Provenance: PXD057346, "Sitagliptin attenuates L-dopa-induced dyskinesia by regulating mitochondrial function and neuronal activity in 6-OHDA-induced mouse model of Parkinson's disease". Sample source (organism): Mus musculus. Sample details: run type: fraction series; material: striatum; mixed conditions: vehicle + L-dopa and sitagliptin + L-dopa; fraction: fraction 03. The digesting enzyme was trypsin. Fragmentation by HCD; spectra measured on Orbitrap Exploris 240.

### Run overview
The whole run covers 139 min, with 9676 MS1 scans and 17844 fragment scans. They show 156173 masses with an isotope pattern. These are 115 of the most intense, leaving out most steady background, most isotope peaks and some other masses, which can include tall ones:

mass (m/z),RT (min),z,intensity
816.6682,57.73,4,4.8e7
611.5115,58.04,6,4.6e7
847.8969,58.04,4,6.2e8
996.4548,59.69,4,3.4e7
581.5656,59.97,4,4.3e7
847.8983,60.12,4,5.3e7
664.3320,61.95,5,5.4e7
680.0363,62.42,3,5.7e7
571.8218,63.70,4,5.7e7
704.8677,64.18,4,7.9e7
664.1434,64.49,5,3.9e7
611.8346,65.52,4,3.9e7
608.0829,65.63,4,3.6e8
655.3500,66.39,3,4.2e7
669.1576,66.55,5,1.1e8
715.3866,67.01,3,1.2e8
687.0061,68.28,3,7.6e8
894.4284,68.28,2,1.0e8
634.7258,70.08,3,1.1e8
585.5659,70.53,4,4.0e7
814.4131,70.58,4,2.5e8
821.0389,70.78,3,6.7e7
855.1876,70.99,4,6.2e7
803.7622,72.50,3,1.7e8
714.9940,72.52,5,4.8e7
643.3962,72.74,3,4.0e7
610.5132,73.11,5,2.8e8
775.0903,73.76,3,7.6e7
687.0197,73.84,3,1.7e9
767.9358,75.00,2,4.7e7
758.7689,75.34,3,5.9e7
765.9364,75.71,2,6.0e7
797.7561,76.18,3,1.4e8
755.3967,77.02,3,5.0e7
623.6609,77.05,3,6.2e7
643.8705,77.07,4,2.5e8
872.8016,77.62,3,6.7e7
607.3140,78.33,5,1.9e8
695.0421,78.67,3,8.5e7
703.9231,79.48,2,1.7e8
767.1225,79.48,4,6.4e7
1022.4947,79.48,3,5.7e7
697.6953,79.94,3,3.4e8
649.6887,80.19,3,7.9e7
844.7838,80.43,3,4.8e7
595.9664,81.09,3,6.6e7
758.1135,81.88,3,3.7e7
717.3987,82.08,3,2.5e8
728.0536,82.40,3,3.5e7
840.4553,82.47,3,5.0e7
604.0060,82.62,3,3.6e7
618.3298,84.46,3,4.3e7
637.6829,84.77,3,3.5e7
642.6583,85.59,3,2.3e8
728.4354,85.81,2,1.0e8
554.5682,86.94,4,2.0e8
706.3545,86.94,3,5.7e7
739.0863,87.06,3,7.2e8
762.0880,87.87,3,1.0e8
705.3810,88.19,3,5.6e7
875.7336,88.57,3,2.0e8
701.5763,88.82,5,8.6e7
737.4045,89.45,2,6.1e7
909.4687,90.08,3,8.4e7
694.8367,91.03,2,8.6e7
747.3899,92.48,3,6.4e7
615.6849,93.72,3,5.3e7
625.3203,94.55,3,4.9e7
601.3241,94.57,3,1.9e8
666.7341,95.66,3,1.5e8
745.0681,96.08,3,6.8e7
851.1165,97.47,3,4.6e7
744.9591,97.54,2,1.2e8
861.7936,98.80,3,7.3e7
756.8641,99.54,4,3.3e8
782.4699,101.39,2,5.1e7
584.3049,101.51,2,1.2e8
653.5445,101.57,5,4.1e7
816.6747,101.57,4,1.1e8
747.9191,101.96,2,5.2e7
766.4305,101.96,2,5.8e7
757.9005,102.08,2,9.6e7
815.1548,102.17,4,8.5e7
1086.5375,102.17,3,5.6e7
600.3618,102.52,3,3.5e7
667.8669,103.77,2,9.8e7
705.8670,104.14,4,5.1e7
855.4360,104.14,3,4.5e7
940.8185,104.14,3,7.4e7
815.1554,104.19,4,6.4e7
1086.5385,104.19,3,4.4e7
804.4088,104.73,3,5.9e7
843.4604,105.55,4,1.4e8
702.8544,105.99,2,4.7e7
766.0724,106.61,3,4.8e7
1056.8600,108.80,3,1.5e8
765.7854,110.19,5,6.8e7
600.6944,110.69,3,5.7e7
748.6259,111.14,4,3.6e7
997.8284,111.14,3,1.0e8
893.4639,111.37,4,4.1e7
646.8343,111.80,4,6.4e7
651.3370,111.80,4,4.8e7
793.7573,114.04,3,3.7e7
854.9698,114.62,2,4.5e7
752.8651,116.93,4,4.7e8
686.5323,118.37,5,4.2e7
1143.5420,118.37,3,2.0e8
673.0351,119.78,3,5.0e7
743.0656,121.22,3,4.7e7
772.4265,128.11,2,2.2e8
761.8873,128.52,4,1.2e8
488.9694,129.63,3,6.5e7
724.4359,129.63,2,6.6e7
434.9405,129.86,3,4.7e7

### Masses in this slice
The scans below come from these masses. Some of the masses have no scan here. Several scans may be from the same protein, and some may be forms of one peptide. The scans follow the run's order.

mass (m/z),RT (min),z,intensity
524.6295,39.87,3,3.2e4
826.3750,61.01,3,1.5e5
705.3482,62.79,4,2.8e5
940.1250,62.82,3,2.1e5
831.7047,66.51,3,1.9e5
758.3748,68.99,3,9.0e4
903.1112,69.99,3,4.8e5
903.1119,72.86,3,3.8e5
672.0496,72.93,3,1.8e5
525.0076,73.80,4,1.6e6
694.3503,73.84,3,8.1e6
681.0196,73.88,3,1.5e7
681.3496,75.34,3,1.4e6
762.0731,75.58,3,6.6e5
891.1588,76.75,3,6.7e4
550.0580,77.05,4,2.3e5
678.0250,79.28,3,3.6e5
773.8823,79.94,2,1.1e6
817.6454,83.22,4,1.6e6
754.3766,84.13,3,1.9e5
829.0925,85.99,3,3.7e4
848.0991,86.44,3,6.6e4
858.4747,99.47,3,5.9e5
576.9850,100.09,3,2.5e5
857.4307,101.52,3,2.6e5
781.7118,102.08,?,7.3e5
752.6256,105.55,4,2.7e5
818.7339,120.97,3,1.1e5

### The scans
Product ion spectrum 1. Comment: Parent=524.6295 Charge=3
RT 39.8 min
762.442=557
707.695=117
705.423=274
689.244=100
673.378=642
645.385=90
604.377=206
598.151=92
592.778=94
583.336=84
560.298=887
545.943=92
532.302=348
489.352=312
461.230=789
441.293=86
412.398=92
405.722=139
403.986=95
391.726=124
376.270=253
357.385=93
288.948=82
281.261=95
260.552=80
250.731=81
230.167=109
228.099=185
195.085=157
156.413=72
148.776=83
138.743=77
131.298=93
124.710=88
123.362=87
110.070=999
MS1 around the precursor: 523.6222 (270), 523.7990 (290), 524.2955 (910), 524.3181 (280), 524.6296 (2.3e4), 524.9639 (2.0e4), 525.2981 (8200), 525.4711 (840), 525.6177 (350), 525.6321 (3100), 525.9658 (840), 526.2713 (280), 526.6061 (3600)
Possible peptides:
1. (tmt)-AC(cam)VIHGTDLK(tmt): 99%
Ion assignments: 376.270 [y1]; 489.352 [y2]; 604.377 [y3]; 705.423 [y4]; 762.442 [y5]; 461.230 [b2]; 560.298 [b3]; 673.378 [b4]; 405.722 [b5 2+]; 532.302 [a3]; 645.385 [a4]; 195.085 [int(HG)]; 110.070 [imm(H)]; 230.167 [cleaved tag]

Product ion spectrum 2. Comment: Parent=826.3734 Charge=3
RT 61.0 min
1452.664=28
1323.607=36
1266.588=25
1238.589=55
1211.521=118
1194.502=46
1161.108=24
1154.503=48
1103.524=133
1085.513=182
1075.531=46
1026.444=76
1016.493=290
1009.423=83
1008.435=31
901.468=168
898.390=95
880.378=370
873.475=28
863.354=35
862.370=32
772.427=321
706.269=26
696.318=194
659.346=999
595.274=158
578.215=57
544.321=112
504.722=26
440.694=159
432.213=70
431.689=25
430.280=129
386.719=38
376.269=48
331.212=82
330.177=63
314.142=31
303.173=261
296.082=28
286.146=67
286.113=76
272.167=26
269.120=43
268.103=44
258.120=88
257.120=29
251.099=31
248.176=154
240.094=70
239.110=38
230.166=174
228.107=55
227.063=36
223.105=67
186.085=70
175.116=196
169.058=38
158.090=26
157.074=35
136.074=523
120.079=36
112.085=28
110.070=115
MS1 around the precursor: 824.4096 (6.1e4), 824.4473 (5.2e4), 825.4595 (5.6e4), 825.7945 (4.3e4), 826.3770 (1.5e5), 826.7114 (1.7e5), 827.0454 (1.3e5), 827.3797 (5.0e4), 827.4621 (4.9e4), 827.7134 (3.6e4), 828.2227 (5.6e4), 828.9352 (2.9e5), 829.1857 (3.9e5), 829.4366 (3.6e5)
Possible peptides:
1. (tmt)-TVNDLEDSYGQQW(ox)TYEQR: 90%
Ion assignments: 175.116 [y1]; 303.173 [y2]; 432.213 [y3]; 595.274 [y4]; 696.318 [y5]; 898.390 [y6]; 1026.444 [y7]; 1154.503 [y8]; 1211.521 [y9]; 331.212 [b1]; 430.280 [b2]; 544.321 [b3]; 659.346 [b4]; 772.427 [b5]; 901.468 [b6]; 1016.493 [b7]; 1103.524 [b8]; 1266.588 [b9]; 1323.607 [b10]; 158.090 [y1-NH3]; 286.146 [y2-NH3]; 880.378 [y6-H2O]; 440.694 [y6-H2O 2+]; 1008.435 [y7-H2O]; 1009.423 [y7-NH3]; 504.722 [y7-H2O 2+]; 1194.502 [y9-NH3]; 1085.513 [b8-H2O]; 873.475 [a6]; 1075.531 [a8]; 1238.589 [a9]; 186.085 [int(GQ)]; 223.105 [int(SY-CO)]; 251.099 [int(SY)]; 257.120 [int(QQ)]; 314.142 [int(GQQ)]; 112.085 [imm(R-NH3)]; 136.074 [imm(Y)]; 230.166 [cleaved tag]

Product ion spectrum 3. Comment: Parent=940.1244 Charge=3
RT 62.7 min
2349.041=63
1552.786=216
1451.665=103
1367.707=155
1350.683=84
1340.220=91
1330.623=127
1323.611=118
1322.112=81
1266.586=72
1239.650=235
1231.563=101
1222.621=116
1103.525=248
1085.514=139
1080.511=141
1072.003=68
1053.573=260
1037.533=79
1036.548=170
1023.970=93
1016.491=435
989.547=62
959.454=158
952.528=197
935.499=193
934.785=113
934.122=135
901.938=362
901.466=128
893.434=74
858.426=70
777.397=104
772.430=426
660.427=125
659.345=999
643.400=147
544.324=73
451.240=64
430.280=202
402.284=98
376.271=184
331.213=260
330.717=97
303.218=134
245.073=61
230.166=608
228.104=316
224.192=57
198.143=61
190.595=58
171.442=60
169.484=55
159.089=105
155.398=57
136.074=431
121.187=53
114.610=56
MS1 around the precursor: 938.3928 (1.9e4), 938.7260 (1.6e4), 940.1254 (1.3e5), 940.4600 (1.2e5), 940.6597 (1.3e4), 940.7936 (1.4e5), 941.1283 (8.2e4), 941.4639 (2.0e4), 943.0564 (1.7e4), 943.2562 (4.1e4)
Relative to scan 2, the neutral mass is about 341.25 Da heavier. Shared peaks include scan 2's b3, b4, b5, b6, b7, b8, b9 and b10. Shifted by that mass: that scan's y6 to 1239.650 (y7 here), y7 to 1367.707 (y8 here), y9 to 1552.786 (y10 here).
Possible peptides:
1. (tmt)-TVNDLEDSYGQQWTYEQRK(tmt): 99%
Ion assignments: 376.271 [y1]; 660.427 [y3]; 330.717 [y3 2+]; 952.528 [y5]; 1053.573 [y6]; 1239.650 [y7]; 1367.707 [y8]; 1552.786 [y10]; 858.426 [y11 2+]; 901.938 [y12 2+]; 959.454 [y13 2+]; 1023.970 [y14 2+]; 1080.511 [y15 2+]; 331.213 [b1]; 430.280 [b2]; 544.324 [b3]; 659.345 [b4]; 772.430 [b5]; 901.466 [b6]; 1016.491 [b7]; 1103.525 [b8]; 1266.586 [b9]; 1323.611 [b10]; 1451.665 [b11]; 643.400 [y3-NH3]; 935.499 [y5-NH3]; 1036.548 [y6-NH3]; 1222.621 [y7-NH3]; 1350.683 [y8-NH3]; 893.434 [y12-NH3 2+]; 1072.003 [y15-NH3 2+]; 1085.514 [b8-H2O]; 303.218 [a1]; 402.284 [a2]; 934.122 [p-H2O 3+]; 245.073 [int(ED)]; 136.074 [imm(Y)]; 159.089 [imm(W)]; 230.166 [cleaved tag]

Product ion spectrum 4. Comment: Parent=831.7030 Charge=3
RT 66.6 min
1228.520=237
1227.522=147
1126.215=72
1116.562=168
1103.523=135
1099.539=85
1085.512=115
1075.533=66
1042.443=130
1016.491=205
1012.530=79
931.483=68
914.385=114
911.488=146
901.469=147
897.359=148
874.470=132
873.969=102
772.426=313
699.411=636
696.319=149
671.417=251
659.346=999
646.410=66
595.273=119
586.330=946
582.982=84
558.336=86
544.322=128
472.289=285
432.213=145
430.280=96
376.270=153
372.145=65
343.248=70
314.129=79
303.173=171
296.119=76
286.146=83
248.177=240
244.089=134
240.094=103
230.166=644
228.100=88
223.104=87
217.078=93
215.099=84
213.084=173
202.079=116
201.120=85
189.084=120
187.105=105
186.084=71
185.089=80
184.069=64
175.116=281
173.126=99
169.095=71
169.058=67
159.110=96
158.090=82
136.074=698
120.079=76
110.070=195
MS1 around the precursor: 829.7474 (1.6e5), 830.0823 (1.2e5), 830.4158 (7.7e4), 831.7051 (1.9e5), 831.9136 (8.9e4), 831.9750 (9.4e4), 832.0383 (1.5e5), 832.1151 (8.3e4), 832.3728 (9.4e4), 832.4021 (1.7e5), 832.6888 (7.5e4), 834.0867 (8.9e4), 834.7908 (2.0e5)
Relative to scan 2, the neutral mass is about 15.99 Da heavier. Shared peaks include scan 2's b6, b7, b8, y1, y2, y3, y4 and y5. Moved by the same mass: scan 2's y6 to 914.385, y7 to 1042.443, y9 to 1227.522.
Possible peptides:
1. (tmt)-TVNDLEDSYGQQW(diox)TYEQR: 90%
Ion assignments: 175.116 [y1]; 303.173 [y2]; 432.213 [y3]; 595.273 [y4]; 696.319 [y5]; 914.385 [y6]; 1042.443 [y7]; 1227.522 [y9]; 430.280 [b2]; 544.322 [b3]; 659.346 [b4]; 772.426 [b5]; 901.469 [b6]; 1016.491 [b7]; 1103.523 [b8]; 158.090 [y1-NH3]; 286.146 [y2-NH3]; 897.359 [y6-NH3]; 1085.512 [b8-H2O]; 1075.533 [a8]; 136.074 [imm(Y)]; 230.166 [cleaved tag]

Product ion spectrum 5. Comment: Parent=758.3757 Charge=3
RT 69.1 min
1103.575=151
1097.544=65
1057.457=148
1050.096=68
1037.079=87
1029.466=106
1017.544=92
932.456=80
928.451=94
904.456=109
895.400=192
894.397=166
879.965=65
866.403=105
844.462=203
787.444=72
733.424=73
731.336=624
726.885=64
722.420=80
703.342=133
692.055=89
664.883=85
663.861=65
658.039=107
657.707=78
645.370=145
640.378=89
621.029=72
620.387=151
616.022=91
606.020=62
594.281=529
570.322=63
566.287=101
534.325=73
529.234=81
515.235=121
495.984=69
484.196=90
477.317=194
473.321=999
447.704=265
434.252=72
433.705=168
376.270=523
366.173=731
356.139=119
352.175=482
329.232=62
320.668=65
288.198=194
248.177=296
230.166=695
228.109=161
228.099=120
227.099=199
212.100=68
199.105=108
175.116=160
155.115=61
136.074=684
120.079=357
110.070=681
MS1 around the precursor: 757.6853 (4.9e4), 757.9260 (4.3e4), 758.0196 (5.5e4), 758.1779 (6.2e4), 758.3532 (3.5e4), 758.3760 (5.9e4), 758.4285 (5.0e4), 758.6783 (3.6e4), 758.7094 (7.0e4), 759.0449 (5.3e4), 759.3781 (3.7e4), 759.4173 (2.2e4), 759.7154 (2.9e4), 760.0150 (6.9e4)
Possible peptides:
1. (tmt)-GFC(cam)HYYLPEEQFPK(tmt): 99%
Ion assignments: 376.270 [y1]; 473.321 [y2]; 620.387 [y3]; 1103.575 [y7]; 434.252 [b2]; 594.281 [b3]; 731.336 [b4]; 366.173 [b4 2+]; 894.397 [b5]; 447.704 [b5 2+]; 1057.457 [b6]; 529.234 [b6 2+]; 566.287 [a3]; 703.342 [a4]; 866.403 [a5]; 1029.466 [a6]; 199.105 [int(PE-CO)]; 227.099 [int(PE)]; 356.139 [int(PEE)]; 484.196 [int(PEEQ)]; 110.070 [imm(H)]; 120.079 [imm(F)]; 136.074 [imm(Y)]; 230.166 [cleaved tag]

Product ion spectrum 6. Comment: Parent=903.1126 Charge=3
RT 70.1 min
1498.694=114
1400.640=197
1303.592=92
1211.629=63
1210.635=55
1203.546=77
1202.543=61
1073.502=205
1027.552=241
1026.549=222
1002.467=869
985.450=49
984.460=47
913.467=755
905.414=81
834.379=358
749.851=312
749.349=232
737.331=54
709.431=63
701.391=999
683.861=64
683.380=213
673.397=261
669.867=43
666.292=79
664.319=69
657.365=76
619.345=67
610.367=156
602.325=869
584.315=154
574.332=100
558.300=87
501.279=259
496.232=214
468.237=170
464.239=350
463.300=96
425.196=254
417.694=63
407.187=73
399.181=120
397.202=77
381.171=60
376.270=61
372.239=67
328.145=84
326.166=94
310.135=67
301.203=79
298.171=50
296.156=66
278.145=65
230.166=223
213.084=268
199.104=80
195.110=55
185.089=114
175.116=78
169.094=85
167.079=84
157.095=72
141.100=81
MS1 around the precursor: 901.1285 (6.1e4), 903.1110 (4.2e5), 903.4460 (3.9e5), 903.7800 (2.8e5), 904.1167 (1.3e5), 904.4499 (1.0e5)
Possible peptides:
1. (tmt)-AAETVPDLPSPPTEAPAPASN(deam)TSTR: 99%
Ion assignments: 175.116 [y1]; 464.239 [y4]; 666.292 [y6]; 737.331 [y7]; 834.379 [y8]; 417.694 [y8 2+]; 905.414 [y9]; 1002.467 [y10]; 1073.502 [y11]; 1202.543 [y12]; 1303.592 [y13]; 1400.640 [y14]; 749.349 [y15 2+]; 301.203 [b1]; 372.239 [b2]; 501.279 [b3]; 602.325 [b4]; 701.391 [b5]; 913.467 [b7]; 1026.549 [b8]; 1210.635 [b10]; 984.460 [y10-H2O]; 985.450 [y10-NH3]; 584.315 [b4-H2O]; 683.380 [b5-H2O]; 574.332 [a4]; 673.397 [a5]; 141.100 [int(AP-CO)]; 157.095 [int(PS-CO)]; 167.079 [int(PS-H2O)]; 169.094 [int(AP)]; 185.089 [int(PS)]; 195.110 [int(PP)]; 199.104 [int(PT)]; 213.084 [int(PD)]; 278.145 [int(PPT-H2O)]; 296.156 [int(PPT)]; 298.171 [int(TVP)]; 310.135 [int(PTE-H2O)]; 326.166 [int(PDL)]; 328.145 [int(PTE)]; 399.181 [int(PTEA)]; 425.196 [int(PPTE)]; 496.232 [int(PPTEA)]; 230.166 [cleaved tag]; 749.851 [y15 2+ isotope]; 1027.552 [b8 isotope]; 1203.546 [y12 isotope]; 1211.629 [b10 isotope]

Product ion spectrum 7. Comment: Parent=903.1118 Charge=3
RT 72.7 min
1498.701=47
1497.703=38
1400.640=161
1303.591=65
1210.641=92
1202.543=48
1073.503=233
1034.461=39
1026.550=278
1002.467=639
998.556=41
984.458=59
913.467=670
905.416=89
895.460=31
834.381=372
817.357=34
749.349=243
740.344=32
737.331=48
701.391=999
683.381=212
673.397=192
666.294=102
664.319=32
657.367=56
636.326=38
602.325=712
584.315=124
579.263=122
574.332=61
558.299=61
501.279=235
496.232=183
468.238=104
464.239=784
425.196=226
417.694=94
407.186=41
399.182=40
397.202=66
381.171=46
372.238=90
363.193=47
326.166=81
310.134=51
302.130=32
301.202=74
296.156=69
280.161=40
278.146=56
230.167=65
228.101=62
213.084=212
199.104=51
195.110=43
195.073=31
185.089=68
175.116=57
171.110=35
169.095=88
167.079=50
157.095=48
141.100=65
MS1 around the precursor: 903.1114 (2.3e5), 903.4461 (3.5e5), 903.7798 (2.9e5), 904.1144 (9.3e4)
Same precursor as scan 6, but 3 min later. The peaks in common include that scan's y8 2+, y9, y10, y11, y12, y13, y14 and y15 2+.
Possible peptides:
1. (tmt)-AAETVPDLPSPPTEAPAPASN(deam)TSTR: 99%
Ion assignments: 175.116 [y1]; 363.193 [y3]; 464.239 [y4]; 579.263 [y5]; 666.294 [y6]; 737.331 [y7]; 834.381 [y8]; 417.694 [y8 2+]; 905.416 [y9]; 1002.467 [y10]; 1073.503 [y11]; 1202.543 [y12]; 1303.591 [y13]; 1400.640 [y14]; 1497.703 [y15]; 749.349 [y15 2+]; 301.202 [b1]; 372.238 [b2]; 501.279 [b3]; 602.325 [b4]; 701.391 [b5]; 913.467 [b7]; 1026.550 [b8]; 1210.641 [b10]; 817.357 [y8-NH3]; 984.458 [y10-H2O]; 740.344 [y15-H2O 2+]; 584.315 [b4-H2O]; 683.381 [b5-H2O]; 895.460 [b7-H2O]; 574.332 [a4]; 673.397 [a5]; 998.556 [a8]; 141.100 [int(AP-CO)]; 157.095 [int(PS-CO)]; 167.079 [int(PS-H2O)]; 169.095 [int(AP)]; 171.110 [int(PT-CO)]; 185.089 [int(PS)]; 195.110 [int(PP)]; 199.104 [int(PT)]; 213.084 [int(PD)]; 278.146 [int(PPT-H2O)]; 296.156 [int(PPT)]; 302.130 [int(AET)]; 326.166 [int(PDL)]; 399.182 [int(PTEA)]; 425.196 [int(PPTE)]; 496.232 [int(PPTEA)]; 230.167 [cleaved tag]; 1498.701 [y15 isotope]

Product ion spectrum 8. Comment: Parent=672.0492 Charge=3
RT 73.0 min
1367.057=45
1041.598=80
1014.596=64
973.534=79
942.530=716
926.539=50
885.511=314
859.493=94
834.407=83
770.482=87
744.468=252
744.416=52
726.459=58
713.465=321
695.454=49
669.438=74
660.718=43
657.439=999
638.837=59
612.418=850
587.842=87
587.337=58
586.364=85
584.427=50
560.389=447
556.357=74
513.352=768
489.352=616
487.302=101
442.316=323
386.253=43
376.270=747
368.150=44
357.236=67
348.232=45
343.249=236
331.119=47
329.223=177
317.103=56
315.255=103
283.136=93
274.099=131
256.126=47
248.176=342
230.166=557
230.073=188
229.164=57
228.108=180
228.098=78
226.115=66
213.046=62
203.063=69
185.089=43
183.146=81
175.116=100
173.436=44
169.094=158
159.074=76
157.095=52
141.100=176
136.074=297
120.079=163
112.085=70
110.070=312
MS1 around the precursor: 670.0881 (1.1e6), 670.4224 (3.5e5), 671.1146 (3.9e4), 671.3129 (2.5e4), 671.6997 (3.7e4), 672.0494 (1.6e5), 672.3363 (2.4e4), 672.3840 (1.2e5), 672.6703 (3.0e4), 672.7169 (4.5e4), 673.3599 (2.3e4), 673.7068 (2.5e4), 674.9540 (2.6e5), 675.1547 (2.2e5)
Possible peptides:
1. (tmt)-IVAVTGDGVNDSPALK(tmt): 99%
Ion assignments: 376.270 [y1]; 489.352 [y2]; 560.389 [y3]; 657.439 [y4]; 329.223 [y4 2+]; 744.468 [y5]; 859.493 [y6]; 973.534 [y7]; 343.249 [b1]; 442.316 [b2]; 513.352 [b3]; 612.418 [b4]; 713.465 [b5]; 770.482 [b6]; 885.511 [b7]; 942.530 [b8]; 1041.598 [b9]; 726.459 [y5-H2O]; 695.454 [b5-H2O]; 315.255 [a1]; 584.427 [a4]; 141.100 [int(PA-CO)]; 157.095 [int(GV)]; 159.074 [int(TG)]; 169.094 [int(PA)]; 185.089 [int(SP)]; 203.063 [int(DS)]; 230.073 [int(ND)]; 256.126 [int(SPA)]; 274.099 [int(TGD)]; 317.103 [int(NDS)]; 331.119 [int(TGDG)]; 230.166 [cleaved tag]

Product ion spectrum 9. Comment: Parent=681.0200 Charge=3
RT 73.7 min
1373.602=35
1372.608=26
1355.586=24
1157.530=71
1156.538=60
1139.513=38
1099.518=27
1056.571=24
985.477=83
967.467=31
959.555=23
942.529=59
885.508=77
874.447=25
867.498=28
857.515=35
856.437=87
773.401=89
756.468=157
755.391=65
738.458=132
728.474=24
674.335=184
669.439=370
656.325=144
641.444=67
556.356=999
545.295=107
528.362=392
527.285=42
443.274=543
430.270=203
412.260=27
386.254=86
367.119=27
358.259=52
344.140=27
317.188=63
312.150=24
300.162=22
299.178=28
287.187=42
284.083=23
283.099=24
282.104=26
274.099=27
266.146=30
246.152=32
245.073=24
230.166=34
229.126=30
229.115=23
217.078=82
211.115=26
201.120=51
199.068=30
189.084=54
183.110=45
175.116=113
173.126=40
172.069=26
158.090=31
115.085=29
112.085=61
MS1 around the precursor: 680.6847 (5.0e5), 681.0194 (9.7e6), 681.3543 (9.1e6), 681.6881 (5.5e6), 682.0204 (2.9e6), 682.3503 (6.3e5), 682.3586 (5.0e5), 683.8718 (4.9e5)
Possible peptides:
1. (tmt)-GVGIISEGNET(-h2o)VEDIAAR: 50%
2. (tmt)-GVGIISEGNE(-h2o)TVEDIAAR: 35%
Localization is not certain.
Ion assignments (top candidate): 175.116 [y1]; 246.152 [y2]; 317.188 [y3]; 430.270 [y4]; 545.295 [y5]; 674.335 [y6]; 773.401 [y7]; 856.437 [y8]; 985.477 [y9]; 1099.518 [y10]; 1156.538 [y11]; 1372.608 [y13]; 287.187 [b1]; 386.254 [b2]; 443.274 [b3]; 556.356 [b4]; 669.439 [b5]; 756.468 [b6]; 885.508 [b7]; 942.529 [b8]; 1056.571 [b9]; 158.090 [y1-NH3]; 229.126 [y2-NH3]; 299.178 [y3-H2O]; 300.162 [y3-NH3]; 412.260 [y4-H2O]; 527.285 [y5-H2O]; 656.325 [y6-H2O]; 755.391 [y7-H2O]; 967.467 [y9-H2O]; 1139.513 [y11-NH3]; 1355.586 [y13-NH3]; 738.458 [b6-H2O]; 867.498 [b7-H2O]; 358.259 [a2]; 528.362 [a4]; 641.444 [a5]; 728.474 [a6]; 857.515 [a7]; 172.069 [int(GN)]; 173.126 [int(IS-CO)]; 183.110 [int(T(-h2o)V)]; 189.084 [int(SE-CO)]; 199.068 [int(SE-H2O)]; 201.120 [int(IS)]; 217.078 [int(SE)]; 229.115 [int(VE)]; 245.073 [int(ED)]; 274.099 [int(SEG)]; 312.150 [int(ET(-h2o)V)]; 344.140 [int(VED)]; 112.085 [imm(R-NH3)]; 230.166 [cleaved tag]; 1373.602 [y13 isotope]

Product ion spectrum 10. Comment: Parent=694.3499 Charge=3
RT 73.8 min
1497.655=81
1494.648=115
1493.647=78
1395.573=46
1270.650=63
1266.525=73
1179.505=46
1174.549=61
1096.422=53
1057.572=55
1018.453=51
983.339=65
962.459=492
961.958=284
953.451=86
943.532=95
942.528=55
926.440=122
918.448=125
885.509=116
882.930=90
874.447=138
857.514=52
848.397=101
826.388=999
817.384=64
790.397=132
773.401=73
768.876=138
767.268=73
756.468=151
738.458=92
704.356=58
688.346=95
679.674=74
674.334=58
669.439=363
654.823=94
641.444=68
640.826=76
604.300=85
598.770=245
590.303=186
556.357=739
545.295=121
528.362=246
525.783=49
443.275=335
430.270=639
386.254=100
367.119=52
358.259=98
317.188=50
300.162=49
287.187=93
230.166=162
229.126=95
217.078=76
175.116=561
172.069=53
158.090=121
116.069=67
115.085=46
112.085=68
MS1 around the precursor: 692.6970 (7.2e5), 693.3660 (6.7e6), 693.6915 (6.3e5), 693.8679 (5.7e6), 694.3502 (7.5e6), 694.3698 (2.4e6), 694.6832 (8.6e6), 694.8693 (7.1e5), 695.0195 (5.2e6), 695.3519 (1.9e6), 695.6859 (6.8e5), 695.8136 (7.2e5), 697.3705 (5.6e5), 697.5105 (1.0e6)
Possible peptides:
1. (tmt)-GVGIISEGNETVEDIAAR, carrying a sodium ion in place of a proton (+21.982 Da) at an undetermined site: 90%
Ion assignments: 175.116 [y1]; 317.188 [y3]; 430.270 [y4]; 545.295 [y5]; 674.334 [y6]; 773.401 [y7]; 874.447 [y8]; 598.770 [y11 2+]; 848.397 [y16 2+]; 287.187 [b1]; 386.254 [b2]; 443.275 [b3]; 556.357 [b4]; 669.439 [b5]; 756.468 [b6]; 885.509 [b7]; 942.528 [b8]; 158.090 [y1-NH3]; 229.126 [y2-NH3]; 300.162 [y3-NH3]; 1179.505 [y11-NH3]; 1395.573 [y13-NH3]; 738.458 [b6-H2O]; 358.259 [a2]; 528.362 [a4]; 641.444 [a5]; 857.514 [a7]; 688.346 [p-H2O 3+]; 172.069 [int(GN)]; 217.078 [int(SE)]; 367.119 [int(NE(na)T)]; 112.085 [imm(R-NH3)]; 230.166 [cleaved tag]

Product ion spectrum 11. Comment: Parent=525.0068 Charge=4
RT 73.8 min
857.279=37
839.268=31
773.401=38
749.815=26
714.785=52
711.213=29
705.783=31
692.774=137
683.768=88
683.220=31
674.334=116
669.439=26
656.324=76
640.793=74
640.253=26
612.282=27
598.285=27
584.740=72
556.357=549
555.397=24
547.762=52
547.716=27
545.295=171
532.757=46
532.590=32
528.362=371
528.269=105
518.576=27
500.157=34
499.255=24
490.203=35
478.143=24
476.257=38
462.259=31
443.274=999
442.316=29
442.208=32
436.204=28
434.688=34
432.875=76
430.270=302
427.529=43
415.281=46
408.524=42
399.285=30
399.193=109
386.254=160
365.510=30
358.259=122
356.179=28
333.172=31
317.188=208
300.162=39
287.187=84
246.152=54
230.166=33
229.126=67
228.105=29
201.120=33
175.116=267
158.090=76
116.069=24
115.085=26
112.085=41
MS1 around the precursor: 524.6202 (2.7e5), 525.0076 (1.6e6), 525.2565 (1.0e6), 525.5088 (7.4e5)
Compared with scan 10, the neutral mass is about 15.97 Da heavier. The peaks in common include scan 10's b4, b5, y1, y3, y4, y5, y6 and y7.
Possible peptides:
1. (tmt)-GVGIISEGNETVEDIAAR with a calcium ion in place of two protons (+37.947 Da); the site is not settled: 90%
Ion assignments: 175.116 [y1]; 246.152 [y2]; 317.188 [y3]; 430.270 [y4]; 545.295 [y5]; 674.334 [y6]; 773.401 [y7]; 714.785 [y13 2+]; 287.187 [b1]; 386.254 [b2]; 443.274 [b3]; 556.357 [b4]; 669.439 [b5]; 158.090 [y1-NH3]; 229.126 [y2-NH3]; 300.162 [y3-NH3]; 528.269 [y5-NH3]; 656.324 [y6-H2O]; 705.783 [y13-H2O 2+]; 358.259 [a2]; 415.281 [a3]; 528.362 [a4]; 201.120 [int(IS)]; 112.085 [imm(R-NH3)]; 230.166 [cleaved tag]

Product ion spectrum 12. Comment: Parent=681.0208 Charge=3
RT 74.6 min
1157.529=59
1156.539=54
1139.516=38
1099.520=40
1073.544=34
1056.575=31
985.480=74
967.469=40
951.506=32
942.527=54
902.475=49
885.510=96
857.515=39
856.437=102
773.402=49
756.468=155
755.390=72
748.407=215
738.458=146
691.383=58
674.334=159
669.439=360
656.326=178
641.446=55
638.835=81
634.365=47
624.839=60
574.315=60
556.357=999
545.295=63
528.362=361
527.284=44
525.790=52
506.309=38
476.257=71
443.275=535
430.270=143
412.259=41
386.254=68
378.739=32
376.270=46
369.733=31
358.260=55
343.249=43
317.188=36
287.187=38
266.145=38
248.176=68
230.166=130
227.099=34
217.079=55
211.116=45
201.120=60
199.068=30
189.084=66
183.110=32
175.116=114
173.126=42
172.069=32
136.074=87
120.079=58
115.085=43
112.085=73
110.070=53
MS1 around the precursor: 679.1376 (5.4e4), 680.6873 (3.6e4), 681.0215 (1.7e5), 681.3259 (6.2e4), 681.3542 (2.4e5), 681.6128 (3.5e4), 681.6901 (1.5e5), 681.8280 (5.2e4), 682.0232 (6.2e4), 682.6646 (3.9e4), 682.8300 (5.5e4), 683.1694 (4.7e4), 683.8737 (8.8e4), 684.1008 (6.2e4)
Possible peptides: none found

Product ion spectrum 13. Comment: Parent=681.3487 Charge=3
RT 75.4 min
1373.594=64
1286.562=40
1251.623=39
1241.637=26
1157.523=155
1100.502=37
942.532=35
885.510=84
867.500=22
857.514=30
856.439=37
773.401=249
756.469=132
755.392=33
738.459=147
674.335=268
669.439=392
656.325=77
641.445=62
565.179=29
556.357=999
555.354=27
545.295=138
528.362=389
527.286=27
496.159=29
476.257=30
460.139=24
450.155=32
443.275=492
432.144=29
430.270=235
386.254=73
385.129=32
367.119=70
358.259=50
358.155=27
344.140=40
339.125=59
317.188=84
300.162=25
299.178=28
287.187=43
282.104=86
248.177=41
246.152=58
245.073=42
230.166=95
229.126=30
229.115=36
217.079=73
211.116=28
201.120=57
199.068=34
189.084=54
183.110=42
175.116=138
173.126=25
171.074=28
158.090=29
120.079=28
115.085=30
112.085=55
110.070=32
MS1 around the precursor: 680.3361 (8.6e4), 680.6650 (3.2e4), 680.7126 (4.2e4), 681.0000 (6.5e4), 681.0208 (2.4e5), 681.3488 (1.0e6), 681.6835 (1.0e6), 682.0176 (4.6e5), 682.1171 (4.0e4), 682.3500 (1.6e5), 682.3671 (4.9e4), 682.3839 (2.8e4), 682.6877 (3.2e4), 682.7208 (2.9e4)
Relative to scan 10, this peptide measures about 39.00 Da lighter. Shared peaks include scan 10's b7, b8, y1, y3, y4, y5, y6 and y7.
Possible peptides:
1. (tmt)-GVGIISEGN(-nh3)ETVEDIAAR: 75%
Ion assignments: 175.116 [y1]; 246.152 [y2]; 317.188 [y3]; 430.270 [y4]; 545.295 [y5]; 674.335 [y6]; 773.401 [y7]; 1100.502 [y10]; 1157.523 [y11]; 1286.562 [y12]; 1373.594 [y13]; 287.187 [b1]; 386.254 [b2]; 443.275 [b3]; 556.357 [b4]; 669.439 [b5]; 756.469 [b6]; 885.510 [b7]; 942.532 [b8]; 158.090 [y1-NH3]; 229.126 [y2-NH3]; 299.178 [y3-H2O]; 300.162 [y3-NH3]; 527.286 [y5-H2O]; 656.325 [y6-H2O]; 755.392 [y7-H2O]; 856.439 [y8-H2O]; 738.459 [b6-H2O]; 867.500 [b7-H2O]; 1251.623 [b11-H2O]; 358.259 [a2]; 528.362 [a4]; 641.445 [a5]; 857.514 [a7]; 173.126 [int(IS-CO)]; 183.110 [int(IS-H2O)]; 189.084 [int(SE-CO)]; 199.068 [int(SE-H2O)]; 201.120 [int(IS)]; 217.079 [int(SE)]; 229.115 [int(VE)]; 245.073 [int(ED)]; 344.140 [int(VED)]; 358.155 [int(EDI)]; 385.129 [int(GN(-nh3)ET)]; 112.085 [imm(R-NH3)]; 230.166 [cleaved tag]

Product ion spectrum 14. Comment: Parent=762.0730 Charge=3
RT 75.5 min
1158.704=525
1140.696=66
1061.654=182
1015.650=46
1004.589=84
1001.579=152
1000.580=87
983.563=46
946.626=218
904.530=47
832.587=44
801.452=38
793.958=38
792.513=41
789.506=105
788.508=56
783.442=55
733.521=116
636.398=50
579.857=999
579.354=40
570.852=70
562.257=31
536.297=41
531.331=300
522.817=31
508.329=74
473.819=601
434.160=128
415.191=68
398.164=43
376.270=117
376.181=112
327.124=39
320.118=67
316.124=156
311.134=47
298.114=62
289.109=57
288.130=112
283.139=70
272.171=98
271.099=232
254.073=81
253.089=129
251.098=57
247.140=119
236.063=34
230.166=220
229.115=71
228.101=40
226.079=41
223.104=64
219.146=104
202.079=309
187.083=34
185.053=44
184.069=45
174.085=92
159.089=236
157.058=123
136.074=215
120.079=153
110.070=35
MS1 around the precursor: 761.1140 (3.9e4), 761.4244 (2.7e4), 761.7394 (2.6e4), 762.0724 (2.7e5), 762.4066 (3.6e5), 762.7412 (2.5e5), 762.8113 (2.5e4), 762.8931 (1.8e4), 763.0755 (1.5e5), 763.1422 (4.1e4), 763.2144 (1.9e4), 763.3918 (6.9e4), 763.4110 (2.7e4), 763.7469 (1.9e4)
Possible peptides:
1. (tmt)-EGTRTGAEC(cam)K(tmt)QTMK(tmt): 25%
Ion assignments: 376.270 [y1]

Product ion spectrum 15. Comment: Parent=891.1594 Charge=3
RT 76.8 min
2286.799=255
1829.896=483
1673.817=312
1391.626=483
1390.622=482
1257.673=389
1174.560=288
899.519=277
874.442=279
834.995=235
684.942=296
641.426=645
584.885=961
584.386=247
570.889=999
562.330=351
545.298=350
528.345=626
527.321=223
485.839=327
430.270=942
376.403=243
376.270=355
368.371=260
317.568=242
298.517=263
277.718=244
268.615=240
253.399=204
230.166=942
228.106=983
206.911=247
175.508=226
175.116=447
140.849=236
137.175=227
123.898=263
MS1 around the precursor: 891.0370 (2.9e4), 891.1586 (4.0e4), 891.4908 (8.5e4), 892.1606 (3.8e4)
Compared with scan 11, the neutral mass is about 574.46 Da heavier. The peaks in common include that scan's y1, y4 and y5.
Possible peptides:
1. (tmt)-AIAK(tmt)GVGIISEGNETVEDIAAR: 99%
Ion assignments: 175.116 [y1]; 430.270 [y4]; 545.298 [y5]; 874.442 [y8]; 1174.560 [y11]; 1390.622 [y13]; 1673.817 [y16]; 1829.896 [y18]; 528.345 [b7 2+]; 584.885 [b8 2+]; 641.426 [b9 2+]; 684.942 [b10 2+]; 834.995 [b13 2+]; 899.519 [b14 2+]; 230.166 [cleaved tag]; 1391.626 [y13 isotope]

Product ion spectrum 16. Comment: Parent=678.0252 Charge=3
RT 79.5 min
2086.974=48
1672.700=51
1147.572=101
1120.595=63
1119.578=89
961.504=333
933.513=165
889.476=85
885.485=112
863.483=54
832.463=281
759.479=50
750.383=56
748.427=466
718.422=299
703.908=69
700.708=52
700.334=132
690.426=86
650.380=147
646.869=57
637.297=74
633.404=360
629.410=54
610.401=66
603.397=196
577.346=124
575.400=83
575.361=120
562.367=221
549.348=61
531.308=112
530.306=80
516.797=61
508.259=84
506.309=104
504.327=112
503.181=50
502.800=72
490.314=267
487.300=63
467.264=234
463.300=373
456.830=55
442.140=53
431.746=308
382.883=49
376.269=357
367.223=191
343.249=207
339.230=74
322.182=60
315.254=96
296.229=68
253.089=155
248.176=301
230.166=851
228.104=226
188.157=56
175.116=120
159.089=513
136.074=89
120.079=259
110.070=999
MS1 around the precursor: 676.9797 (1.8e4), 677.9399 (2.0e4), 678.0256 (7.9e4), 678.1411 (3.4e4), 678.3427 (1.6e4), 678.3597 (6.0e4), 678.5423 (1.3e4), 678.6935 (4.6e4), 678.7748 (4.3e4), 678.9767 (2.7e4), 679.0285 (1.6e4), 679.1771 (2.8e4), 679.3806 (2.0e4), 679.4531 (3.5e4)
Possible peptides: unassigned

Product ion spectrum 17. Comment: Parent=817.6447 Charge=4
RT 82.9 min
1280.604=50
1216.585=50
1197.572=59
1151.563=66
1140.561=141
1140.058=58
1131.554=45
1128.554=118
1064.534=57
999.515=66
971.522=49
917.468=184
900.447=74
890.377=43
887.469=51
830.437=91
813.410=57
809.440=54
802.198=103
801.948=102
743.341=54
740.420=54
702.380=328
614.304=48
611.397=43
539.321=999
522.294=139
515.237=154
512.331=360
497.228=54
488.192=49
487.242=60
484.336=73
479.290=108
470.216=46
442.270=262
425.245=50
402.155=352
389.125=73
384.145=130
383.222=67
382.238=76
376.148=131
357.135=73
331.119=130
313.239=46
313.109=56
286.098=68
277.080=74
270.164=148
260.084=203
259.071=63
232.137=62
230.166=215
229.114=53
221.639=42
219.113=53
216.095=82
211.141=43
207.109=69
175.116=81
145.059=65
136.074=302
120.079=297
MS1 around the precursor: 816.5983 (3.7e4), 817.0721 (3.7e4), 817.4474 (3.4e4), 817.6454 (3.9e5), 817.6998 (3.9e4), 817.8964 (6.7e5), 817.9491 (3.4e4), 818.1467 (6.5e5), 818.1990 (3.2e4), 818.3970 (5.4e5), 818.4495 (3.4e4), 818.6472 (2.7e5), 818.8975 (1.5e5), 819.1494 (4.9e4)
Possible peptides:
1. (tmt)-M(ox)MMLNLNQTEVTEFVLEGFSEHPGLR: 30%
2. (tmt)-MMM(ox)LNLNQTEVTEFVLEGFSEHPGLR: 10%
3. (tmt)-MM(ox)MLNLNQTEVTEFVLEGFSEHPGLR: 5%
Localization is not certain.
Ion assignments (top candidate): 175.116 [y1]; 442.270 [y4]; 221.639 [y4 2+]; 425.245 [y4-NH3]; 120.079 [imm(F)]; 230.166 [cleaved tag]

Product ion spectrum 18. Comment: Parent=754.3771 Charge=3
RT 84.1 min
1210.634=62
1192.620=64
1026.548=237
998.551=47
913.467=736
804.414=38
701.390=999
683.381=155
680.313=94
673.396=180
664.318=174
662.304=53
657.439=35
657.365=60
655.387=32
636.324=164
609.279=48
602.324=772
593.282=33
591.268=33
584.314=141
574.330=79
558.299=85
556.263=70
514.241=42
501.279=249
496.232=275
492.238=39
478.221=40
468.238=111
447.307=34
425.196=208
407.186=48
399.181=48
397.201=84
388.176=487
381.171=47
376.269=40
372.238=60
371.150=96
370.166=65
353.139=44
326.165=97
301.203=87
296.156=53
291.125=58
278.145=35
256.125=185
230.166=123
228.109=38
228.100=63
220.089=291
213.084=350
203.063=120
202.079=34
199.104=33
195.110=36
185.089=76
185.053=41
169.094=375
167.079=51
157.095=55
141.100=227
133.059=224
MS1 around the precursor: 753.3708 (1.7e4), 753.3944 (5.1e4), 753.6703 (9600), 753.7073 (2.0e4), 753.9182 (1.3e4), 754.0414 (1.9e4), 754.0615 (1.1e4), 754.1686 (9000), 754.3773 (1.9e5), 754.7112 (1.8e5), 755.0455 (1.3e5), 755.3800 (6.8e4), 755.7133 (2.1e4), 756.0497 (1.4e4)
Compared with scan 7, this peptide measures about 446.20 Da lighter. Shared peaks include scan 7's b1, b2, b3, b4, b5, b7, b8 and b10. Moved by the same mass: scan 7's y5 to 133.059 (y1 here), y6 to 220.089 (y2 here), y7 to 291.125 (y3 here), y8 to 388.176 (y4 here), y10 to 556.263 (y6 here).
Possible peptides:
1. (tmt)-AAETVPDLPSPPTEAPAPASN: 99%
Ion assignments: 133.059 [y1]; 220.089 [y2]; 291.125 [y3]; 388.176 [y4]; 556.263 [y6]; 301.203 [b1]; 372.238 [b2]; 501.279 [b3]; 602.324 [b4]; 701.390 [b5]; 913.467 [b7]; 1026.548 [b8]; 1210.634 [b10]; 202.079 [y2-H2O]; 203.063 [y2-NH3]; 370.166 [y4-H2O]; 371.150 [y4-NH3]; 584.314 [b4-H2O]; 683.381 [b5-H2O]; 1192.620 [b10-H2O]; 574.330 [a4]; 673.396 [a5]; 998.551 [a8]; 141.100 [int(AP-CO)]; 157.095 [int(PS-CO)]; 167.079 [int(PS-H2O)]; 169.094 [int(AP)]; 185.089 [int(PS)]; 195.110 [int(PP)]; 199.104 [int(PT)]; 213.084 [int(PD)]; 256.125 [int(PAS)]; 278.145 [int(PPT-H2O)]; 296.156 [int(PPT)]; 326.165 [int(PDL)]; 399.181 [int(PTEA)]; 425.196 [int(PPTE)]; 496.232 [int(PPTEA)]; 593.282 [int(PPTEAP)]; 609.279 [int(PSPPTE)]; 230.166 [cleaved tag]

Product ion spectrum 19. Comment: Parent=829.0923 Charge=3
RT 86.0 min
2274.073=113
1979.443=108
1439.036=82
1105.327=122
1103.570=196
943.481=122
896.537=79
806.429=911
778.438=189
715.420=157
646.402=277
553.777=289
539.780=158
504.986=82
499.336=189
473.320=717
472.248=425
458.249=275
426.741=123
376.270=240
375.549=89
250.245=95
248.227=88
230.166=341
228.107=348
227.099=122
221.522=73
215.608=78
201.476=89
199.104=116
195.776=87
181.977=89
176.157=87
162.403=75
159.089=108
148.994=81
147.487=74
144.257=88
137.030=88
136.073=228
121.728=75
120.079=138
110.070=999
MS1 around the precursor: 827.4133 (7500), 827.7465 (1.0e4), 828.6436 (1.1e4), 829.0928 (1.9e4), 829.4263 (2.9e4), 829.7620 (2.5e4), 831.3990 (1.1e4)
Against scan 5, the neutral mass is about 212.15 Da heavier. Shared peaks include that scan's y1, y2 and y7. Shifted by that mass, divided by the ion's charge: scan 5's b2 to 646.402 (b4 here), b3 to 806.429 (b5 here), b4 to 943.481 (b6 here), b4 2+ to 472.248 (b6 2+ here), b5 2+ to 553.777 (b7 2+ here).
Possible peptides:
1. (tmt)-VLGFC(cam)HYYLPEEQFPK(tmt): 90%
Ion assignments: 376.270 [y1]; 473.320 [y2]; 1103.570 [y7]; 499.336 [b3]; 646.402 [b4]; 806.429 [b5]; 943.481 [b6]; 472.248 [b6 2+]; 553.777 [b7 2+]; 778.438 [a5]; 199.104 [int(PE-CO)]; 227.099 [int(PE)]; 110.070 [imm(H)]; 120.079 [imm(F)]; 136.073 [imm(Y)]; 230.166 [cleaved tag]

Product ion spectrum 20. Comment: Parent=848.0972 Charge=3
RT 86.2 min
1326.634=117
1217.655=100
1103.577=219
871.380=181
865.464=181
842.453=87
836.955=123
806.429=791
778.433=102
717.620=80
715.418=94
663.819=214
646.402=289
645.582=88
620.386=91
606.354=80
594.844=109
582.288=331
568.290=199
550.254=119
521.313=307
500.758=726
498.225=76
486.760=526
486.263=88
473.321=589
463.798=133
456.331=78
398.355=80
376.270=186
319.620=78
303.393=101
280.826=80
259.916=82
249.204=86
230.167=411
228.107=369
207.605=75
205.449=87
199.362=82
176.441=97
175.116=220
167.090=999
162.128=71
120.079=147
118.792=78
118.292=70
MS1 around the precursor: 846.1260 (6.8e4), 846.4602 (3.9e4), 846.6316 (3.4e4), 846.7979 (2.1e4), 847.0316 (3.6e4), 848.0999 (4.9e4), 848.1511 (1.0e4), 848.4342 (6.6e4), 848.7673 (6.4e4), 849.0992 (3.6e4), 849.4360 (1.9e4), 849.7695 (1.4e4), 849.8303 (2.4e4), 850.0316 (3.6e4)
Compared with scan 19, the neutral mass is about 57.01 Da heavier. The peaks in common include scan 19's b4, b5, y1, y2 and y7. Shifted by that mass, divided by the ion's charge: scan 19's b6 2+ to 500.758, b7 2+ to 582.288.
Possible peptides:
1. (tmt)-VLGFC(cam)H(cam)YYLPEEQFPK(tmt): 90%
Ion assignments: 376.270 [y1]; 473.321 [y2]; 620.386 [y3]; 1103.577 [y7]; 646.402 [b4]; 806.429 [b5]; 500.758 [b6 2+]; 582.288 [b7 2+]; 1326.634 [b8]; 663.819 [b8 2+]; 778.433 [a5]; 120.079 [imm(F)]; 230.167 [cleaved tag]

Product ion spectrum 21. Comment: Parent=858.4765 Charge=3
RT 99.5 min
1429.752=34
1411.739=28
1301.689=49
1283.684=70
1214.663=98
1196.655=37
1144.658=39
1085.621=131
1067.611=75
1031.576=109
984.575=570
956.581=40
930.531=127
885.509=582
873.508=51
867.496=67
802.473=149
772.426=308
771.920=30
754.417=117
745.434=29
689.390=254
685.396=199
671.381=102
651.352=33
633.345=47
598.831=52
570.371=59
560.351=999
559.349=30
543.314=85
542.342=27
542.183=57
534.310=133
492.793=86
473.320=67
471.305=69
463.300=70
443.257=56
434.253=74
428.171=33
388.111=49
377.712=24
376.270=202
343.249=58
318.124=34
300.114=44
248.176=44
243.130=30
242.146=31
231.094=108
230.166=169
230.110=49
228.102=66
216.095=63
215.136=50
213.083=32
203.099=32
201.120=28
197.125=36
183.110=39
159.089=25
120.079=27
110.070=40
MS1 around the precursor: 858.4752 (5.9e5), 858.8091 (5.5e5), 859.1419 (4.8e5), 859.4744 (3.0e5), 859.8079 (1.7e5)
Possible peptides:
1. (tmt)-LQVDSLVTESQLTGALEPSK(tmt): 99%
Ion assignments: 376.270 [y1]; 463.300 [y2]; 560.351 [y3]; 689.390 [y4]; 802.473 [y5]; 873.508 [y6]; 930.531 [y7]; 1031.576 [y8]; 1144.658 [y9]; 343.249 [b1]; 471.305 [b2]; 570.371 [b3]; 685.396 [b4]; 772.426 [b5]; 885.509 [b6]; 984.575 [b7]; 1085.621 [b8]; 1214.663 [b9]; 1301.689 [b10]; 1429.752 [b11]; 542.342 [y3-H2O]; 671.381 [y4-H2O]; 754.417 [b5-H2O]; 867.496 [b6-H2O]; 1067.611 [b8-H2O]; 1196.655 [b9-H2O]; 1283.684 [b10-H2O]; 1411.739 [b11-H2O]; 956.581 [a7]; 183.110 [int(SL-H2O)]; 197.125 [int(LT-H2O)]; 201.120 [int(SL)]; 203.099 [int(TE-CO)]; 213.083 [int(TE-H2O)]; 215.136 [int(LT)]; 216.095 [int(SQ)]; 230.110 [int(TGA)]; 231.094 [int(TE)]; 242.146 [int(QL)]; 243.130 [int(LE)]; 300.114 [int(TES-H2O)]; 318.124 [int(TES)]; 230.166 [cleaved tag]

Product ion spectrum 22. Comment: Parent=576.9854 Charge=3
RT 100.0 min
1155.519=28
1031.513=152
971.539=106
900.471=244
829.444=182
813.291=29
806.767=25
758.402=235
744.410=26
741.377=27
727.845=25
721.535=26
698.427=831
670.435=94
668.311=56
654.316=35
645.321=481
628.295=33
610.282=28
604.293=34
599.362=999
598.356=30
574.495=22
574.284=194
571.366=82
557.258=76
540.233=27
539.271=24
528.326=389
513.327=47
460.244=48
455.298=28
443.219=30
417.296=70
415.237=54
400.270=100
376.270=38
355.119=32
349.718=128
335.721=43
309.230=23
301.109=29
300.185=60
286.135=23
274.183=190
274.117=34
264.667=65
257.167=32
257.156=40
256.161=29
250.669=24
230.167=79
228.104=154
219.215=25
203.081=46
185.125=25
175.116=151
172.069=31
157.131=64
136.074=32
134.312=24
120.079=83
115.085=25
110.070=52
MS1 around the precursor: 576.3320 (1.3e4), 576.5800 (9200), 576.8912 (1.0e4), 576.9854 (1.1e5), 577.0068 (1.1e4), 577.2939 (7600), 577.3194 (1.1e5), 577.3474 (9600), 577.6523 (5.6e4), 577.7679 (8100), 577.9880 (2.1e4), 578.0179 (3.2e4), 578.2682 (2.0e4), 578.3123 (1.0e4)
Possible peptides:
1. (tmt)-GLQAVMAALANGEVR: 99%
Ion assignments: 175.116 [y1]; 274.183 [y2]; 460.244 [y4]; 574.284 [y5]; 645.321 [y6]; 758.402 [y7]; 829.444 [y8]; 900.471 [y9]; 1031.513 [y10]; 400.270 [b2]; 528.326 [b3]; 599.362 [b4]; 698.427 [b5]; 971.539 [b8]; 257.156 [y2-NH3]; 443.219 [y4-NH3]; 557.258 [y5-NH3]; 628.295 [y6-NH3]; 741.377 [y7-NH3]; 571.366 [a4]; 670.435 [a5]; 157.131 [int(AL-CO)]; 172.069 [int(NG)]; 185.125 [int(AL)]; 203.081 [int(MA)]; 256.161 [int(AAL)]; 274.117 [int(MAA)]; 286.135 [int(GEV)]; 301.109 [int(NGE)]; 230.167 [cleaved tag]

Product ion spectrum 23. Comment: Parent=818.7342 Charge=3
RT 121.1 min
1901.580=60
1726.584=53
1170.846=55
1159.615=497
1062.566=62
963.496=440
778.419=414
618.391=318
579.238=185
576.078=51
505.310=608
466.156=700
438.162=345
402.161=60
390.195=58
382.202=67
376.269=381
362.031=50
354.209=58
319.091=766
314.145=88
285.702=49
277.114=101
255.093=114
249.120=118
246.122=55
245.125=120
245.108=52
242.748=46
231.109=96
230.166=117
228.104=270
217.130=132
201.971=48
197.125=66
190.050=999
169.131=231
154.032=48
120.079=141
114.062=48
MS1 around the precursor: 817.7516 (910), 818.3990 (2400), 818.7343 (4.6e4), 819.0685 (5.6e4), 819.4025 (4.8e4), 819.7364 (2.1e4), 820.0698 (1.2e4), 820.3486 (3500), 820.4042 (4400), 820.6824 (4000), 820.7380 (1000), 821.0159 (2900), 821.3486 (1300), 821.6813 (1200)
Possible peptides:
1. (ac)-M(ox)EFLLGNPFSTPVGQC(cam)LEK(tmt): 99%
Ion assignments: 376.269 [y1]; 505.310 [y2]; 618.391 [y3]; 778.419 [y4]; 963.496 [y6]; 1062.566 [y7]; 1159.615 [y8]; 190.050 [b1]; 319.091 [b2]; 466.156 [b3]; 579.238 [b4]; 255.093 [b2-CH4SO]; 402.161 [b3-CH4SO]; 438.162 [a3]; 169.131 [int(PV-CO)]; 197.125 [int(PV)]; 217.130 [int(PF-CO)]; 245.125 [int(PF)]; 249.120 [int(EF-CO)]; 277.114 [int(EF)]; 382.202 [int(LGNP)]; 390.195 [int(EFL)]; 120.079 [imm(F)]; 230.166 [cleaved tag]

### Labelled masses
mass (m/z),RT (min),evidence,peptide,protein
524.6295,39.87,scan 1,(tmt)-AC(cam)VIHGTDLK(tmt),Atp1a3
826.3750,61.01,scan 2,(tmt)-TVNDLEDSYGQQW(ox)TYEQR,Atp1a3
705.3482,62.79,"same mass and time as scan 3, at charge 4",(tmt)-TVNDLEDSYGQQWTYEQRK(tmt),Atp1a3
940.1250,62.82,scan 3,(tmt)-TVNDLEDSYGQQWTYEQRK(tmt),Atp1a3
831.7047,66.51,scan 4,(tmt)-TVNDLEDSYGQQW(diox)TYEQR,Atp1a3
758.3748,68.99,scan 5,(tmt)-GFC(cam)HYYLPEEQFPK(tmt),Atp1a3
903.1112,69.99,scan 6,(tmt)-AAETVPDLPSPPTEAPAPASN(deam)TSTR,Tom1l2
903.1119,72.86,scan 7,(tmt)-AAETVPDLPSPPTEAPAPASN(deam)TSTR,Tom1l2
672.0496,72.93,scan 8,(tmt)-IVAVTGDGVNDSPALK(tmt),Atp1a3 (or a close relative)
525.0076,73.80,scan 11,"(tmt)-GVGIISEGNETVEDIAAR, carrying a calcium ion in place of two protons (+37.947 Da) at an undetermined site",Atp1a3 (or a close relative)
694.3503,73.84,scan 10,(tmt)-GVGIISEGNETVEDIAAR with a sodium ion in place of a proton (+21.982 Da); the site is not settled,Atp1a3 (or a close relative)
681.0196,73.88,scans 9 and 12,(tmt)-GVGIISEGNET(-h2o)VEDIAAR (site uncertain),Atp1a3 (or a close relative)
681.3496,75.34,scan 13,(tmt)-GVGIISEGN(-nh3)ETVEDIAAR (uncertain),"Atp1a3 (or a close relative), if the peptide is right"
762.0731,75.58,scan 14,(tmt)-EGTRTGAEC(cam)K(tmt)QTMK(tmt) (only a guess),-
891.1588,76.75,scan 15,(tmt)-AIAK(tmt)GVGIISEGNETVEDIAAR,Atp1a3 (or a close relative)
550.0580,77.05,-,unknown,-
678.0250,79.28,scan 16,unknown,-
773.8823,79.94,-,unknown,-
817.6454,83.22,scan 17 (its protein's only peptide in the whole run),(tmt)-M(ox)MMLNLNQTEVTEFVLEGFSEHPGLR (only a guess),"Or13a25, if the peptide is right (rests on one peptide)"
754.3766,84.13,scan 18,(tmt)-AAETVPDLPSPPTEAPAPASN,Tom1l2
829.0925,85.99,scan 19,(tmt)-VLGFC(cam)HYYLPEEQFPK(tmt),Atp1a3
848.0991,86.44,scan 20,(tmt)-VLGFC(cam)H(cam)YYLPEEQFPK(tmt),Atp1a3
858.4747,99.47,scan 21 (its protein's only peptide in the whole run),(tmt)-LQVDSLVTESQLTGALEPSK(tmt),Nphp1 (rests on one peptide)
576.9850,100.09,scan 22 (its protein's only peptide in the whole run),(tmt)-GLQAVMAALANGEVR,Bbs1 (rests on one peptide)
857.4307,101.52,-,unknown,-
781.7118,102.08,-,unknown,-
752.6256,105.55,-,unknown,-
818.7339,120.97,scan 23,(ac)-M(ox)EFLLGNPFSTPVGQC(cam)LEK(tmt),Tom1l2

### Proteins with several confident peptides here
- Scans 1, 2, 3, 4, 5, 8, 9, 10, 11, 15, 19 and 20: 8 peptides of Sodium/potassium-transporting ATPase subunit alpha-3 (Atp1a3, Q6PIC6). These scans cover residues 542-557, 616-637, 652-661, 701-716 and 884-902 of its 1013 residues. 3 of the peptides could also come from a close relative. Scan 13 may belong here too.
- Scans 6, 7, 18 and 23: 3 peptides of TOM1-like protein 2 (Tom1l2, Q5SRX1). These scans cover residues 1-19 and 470-494 of its 507 residues.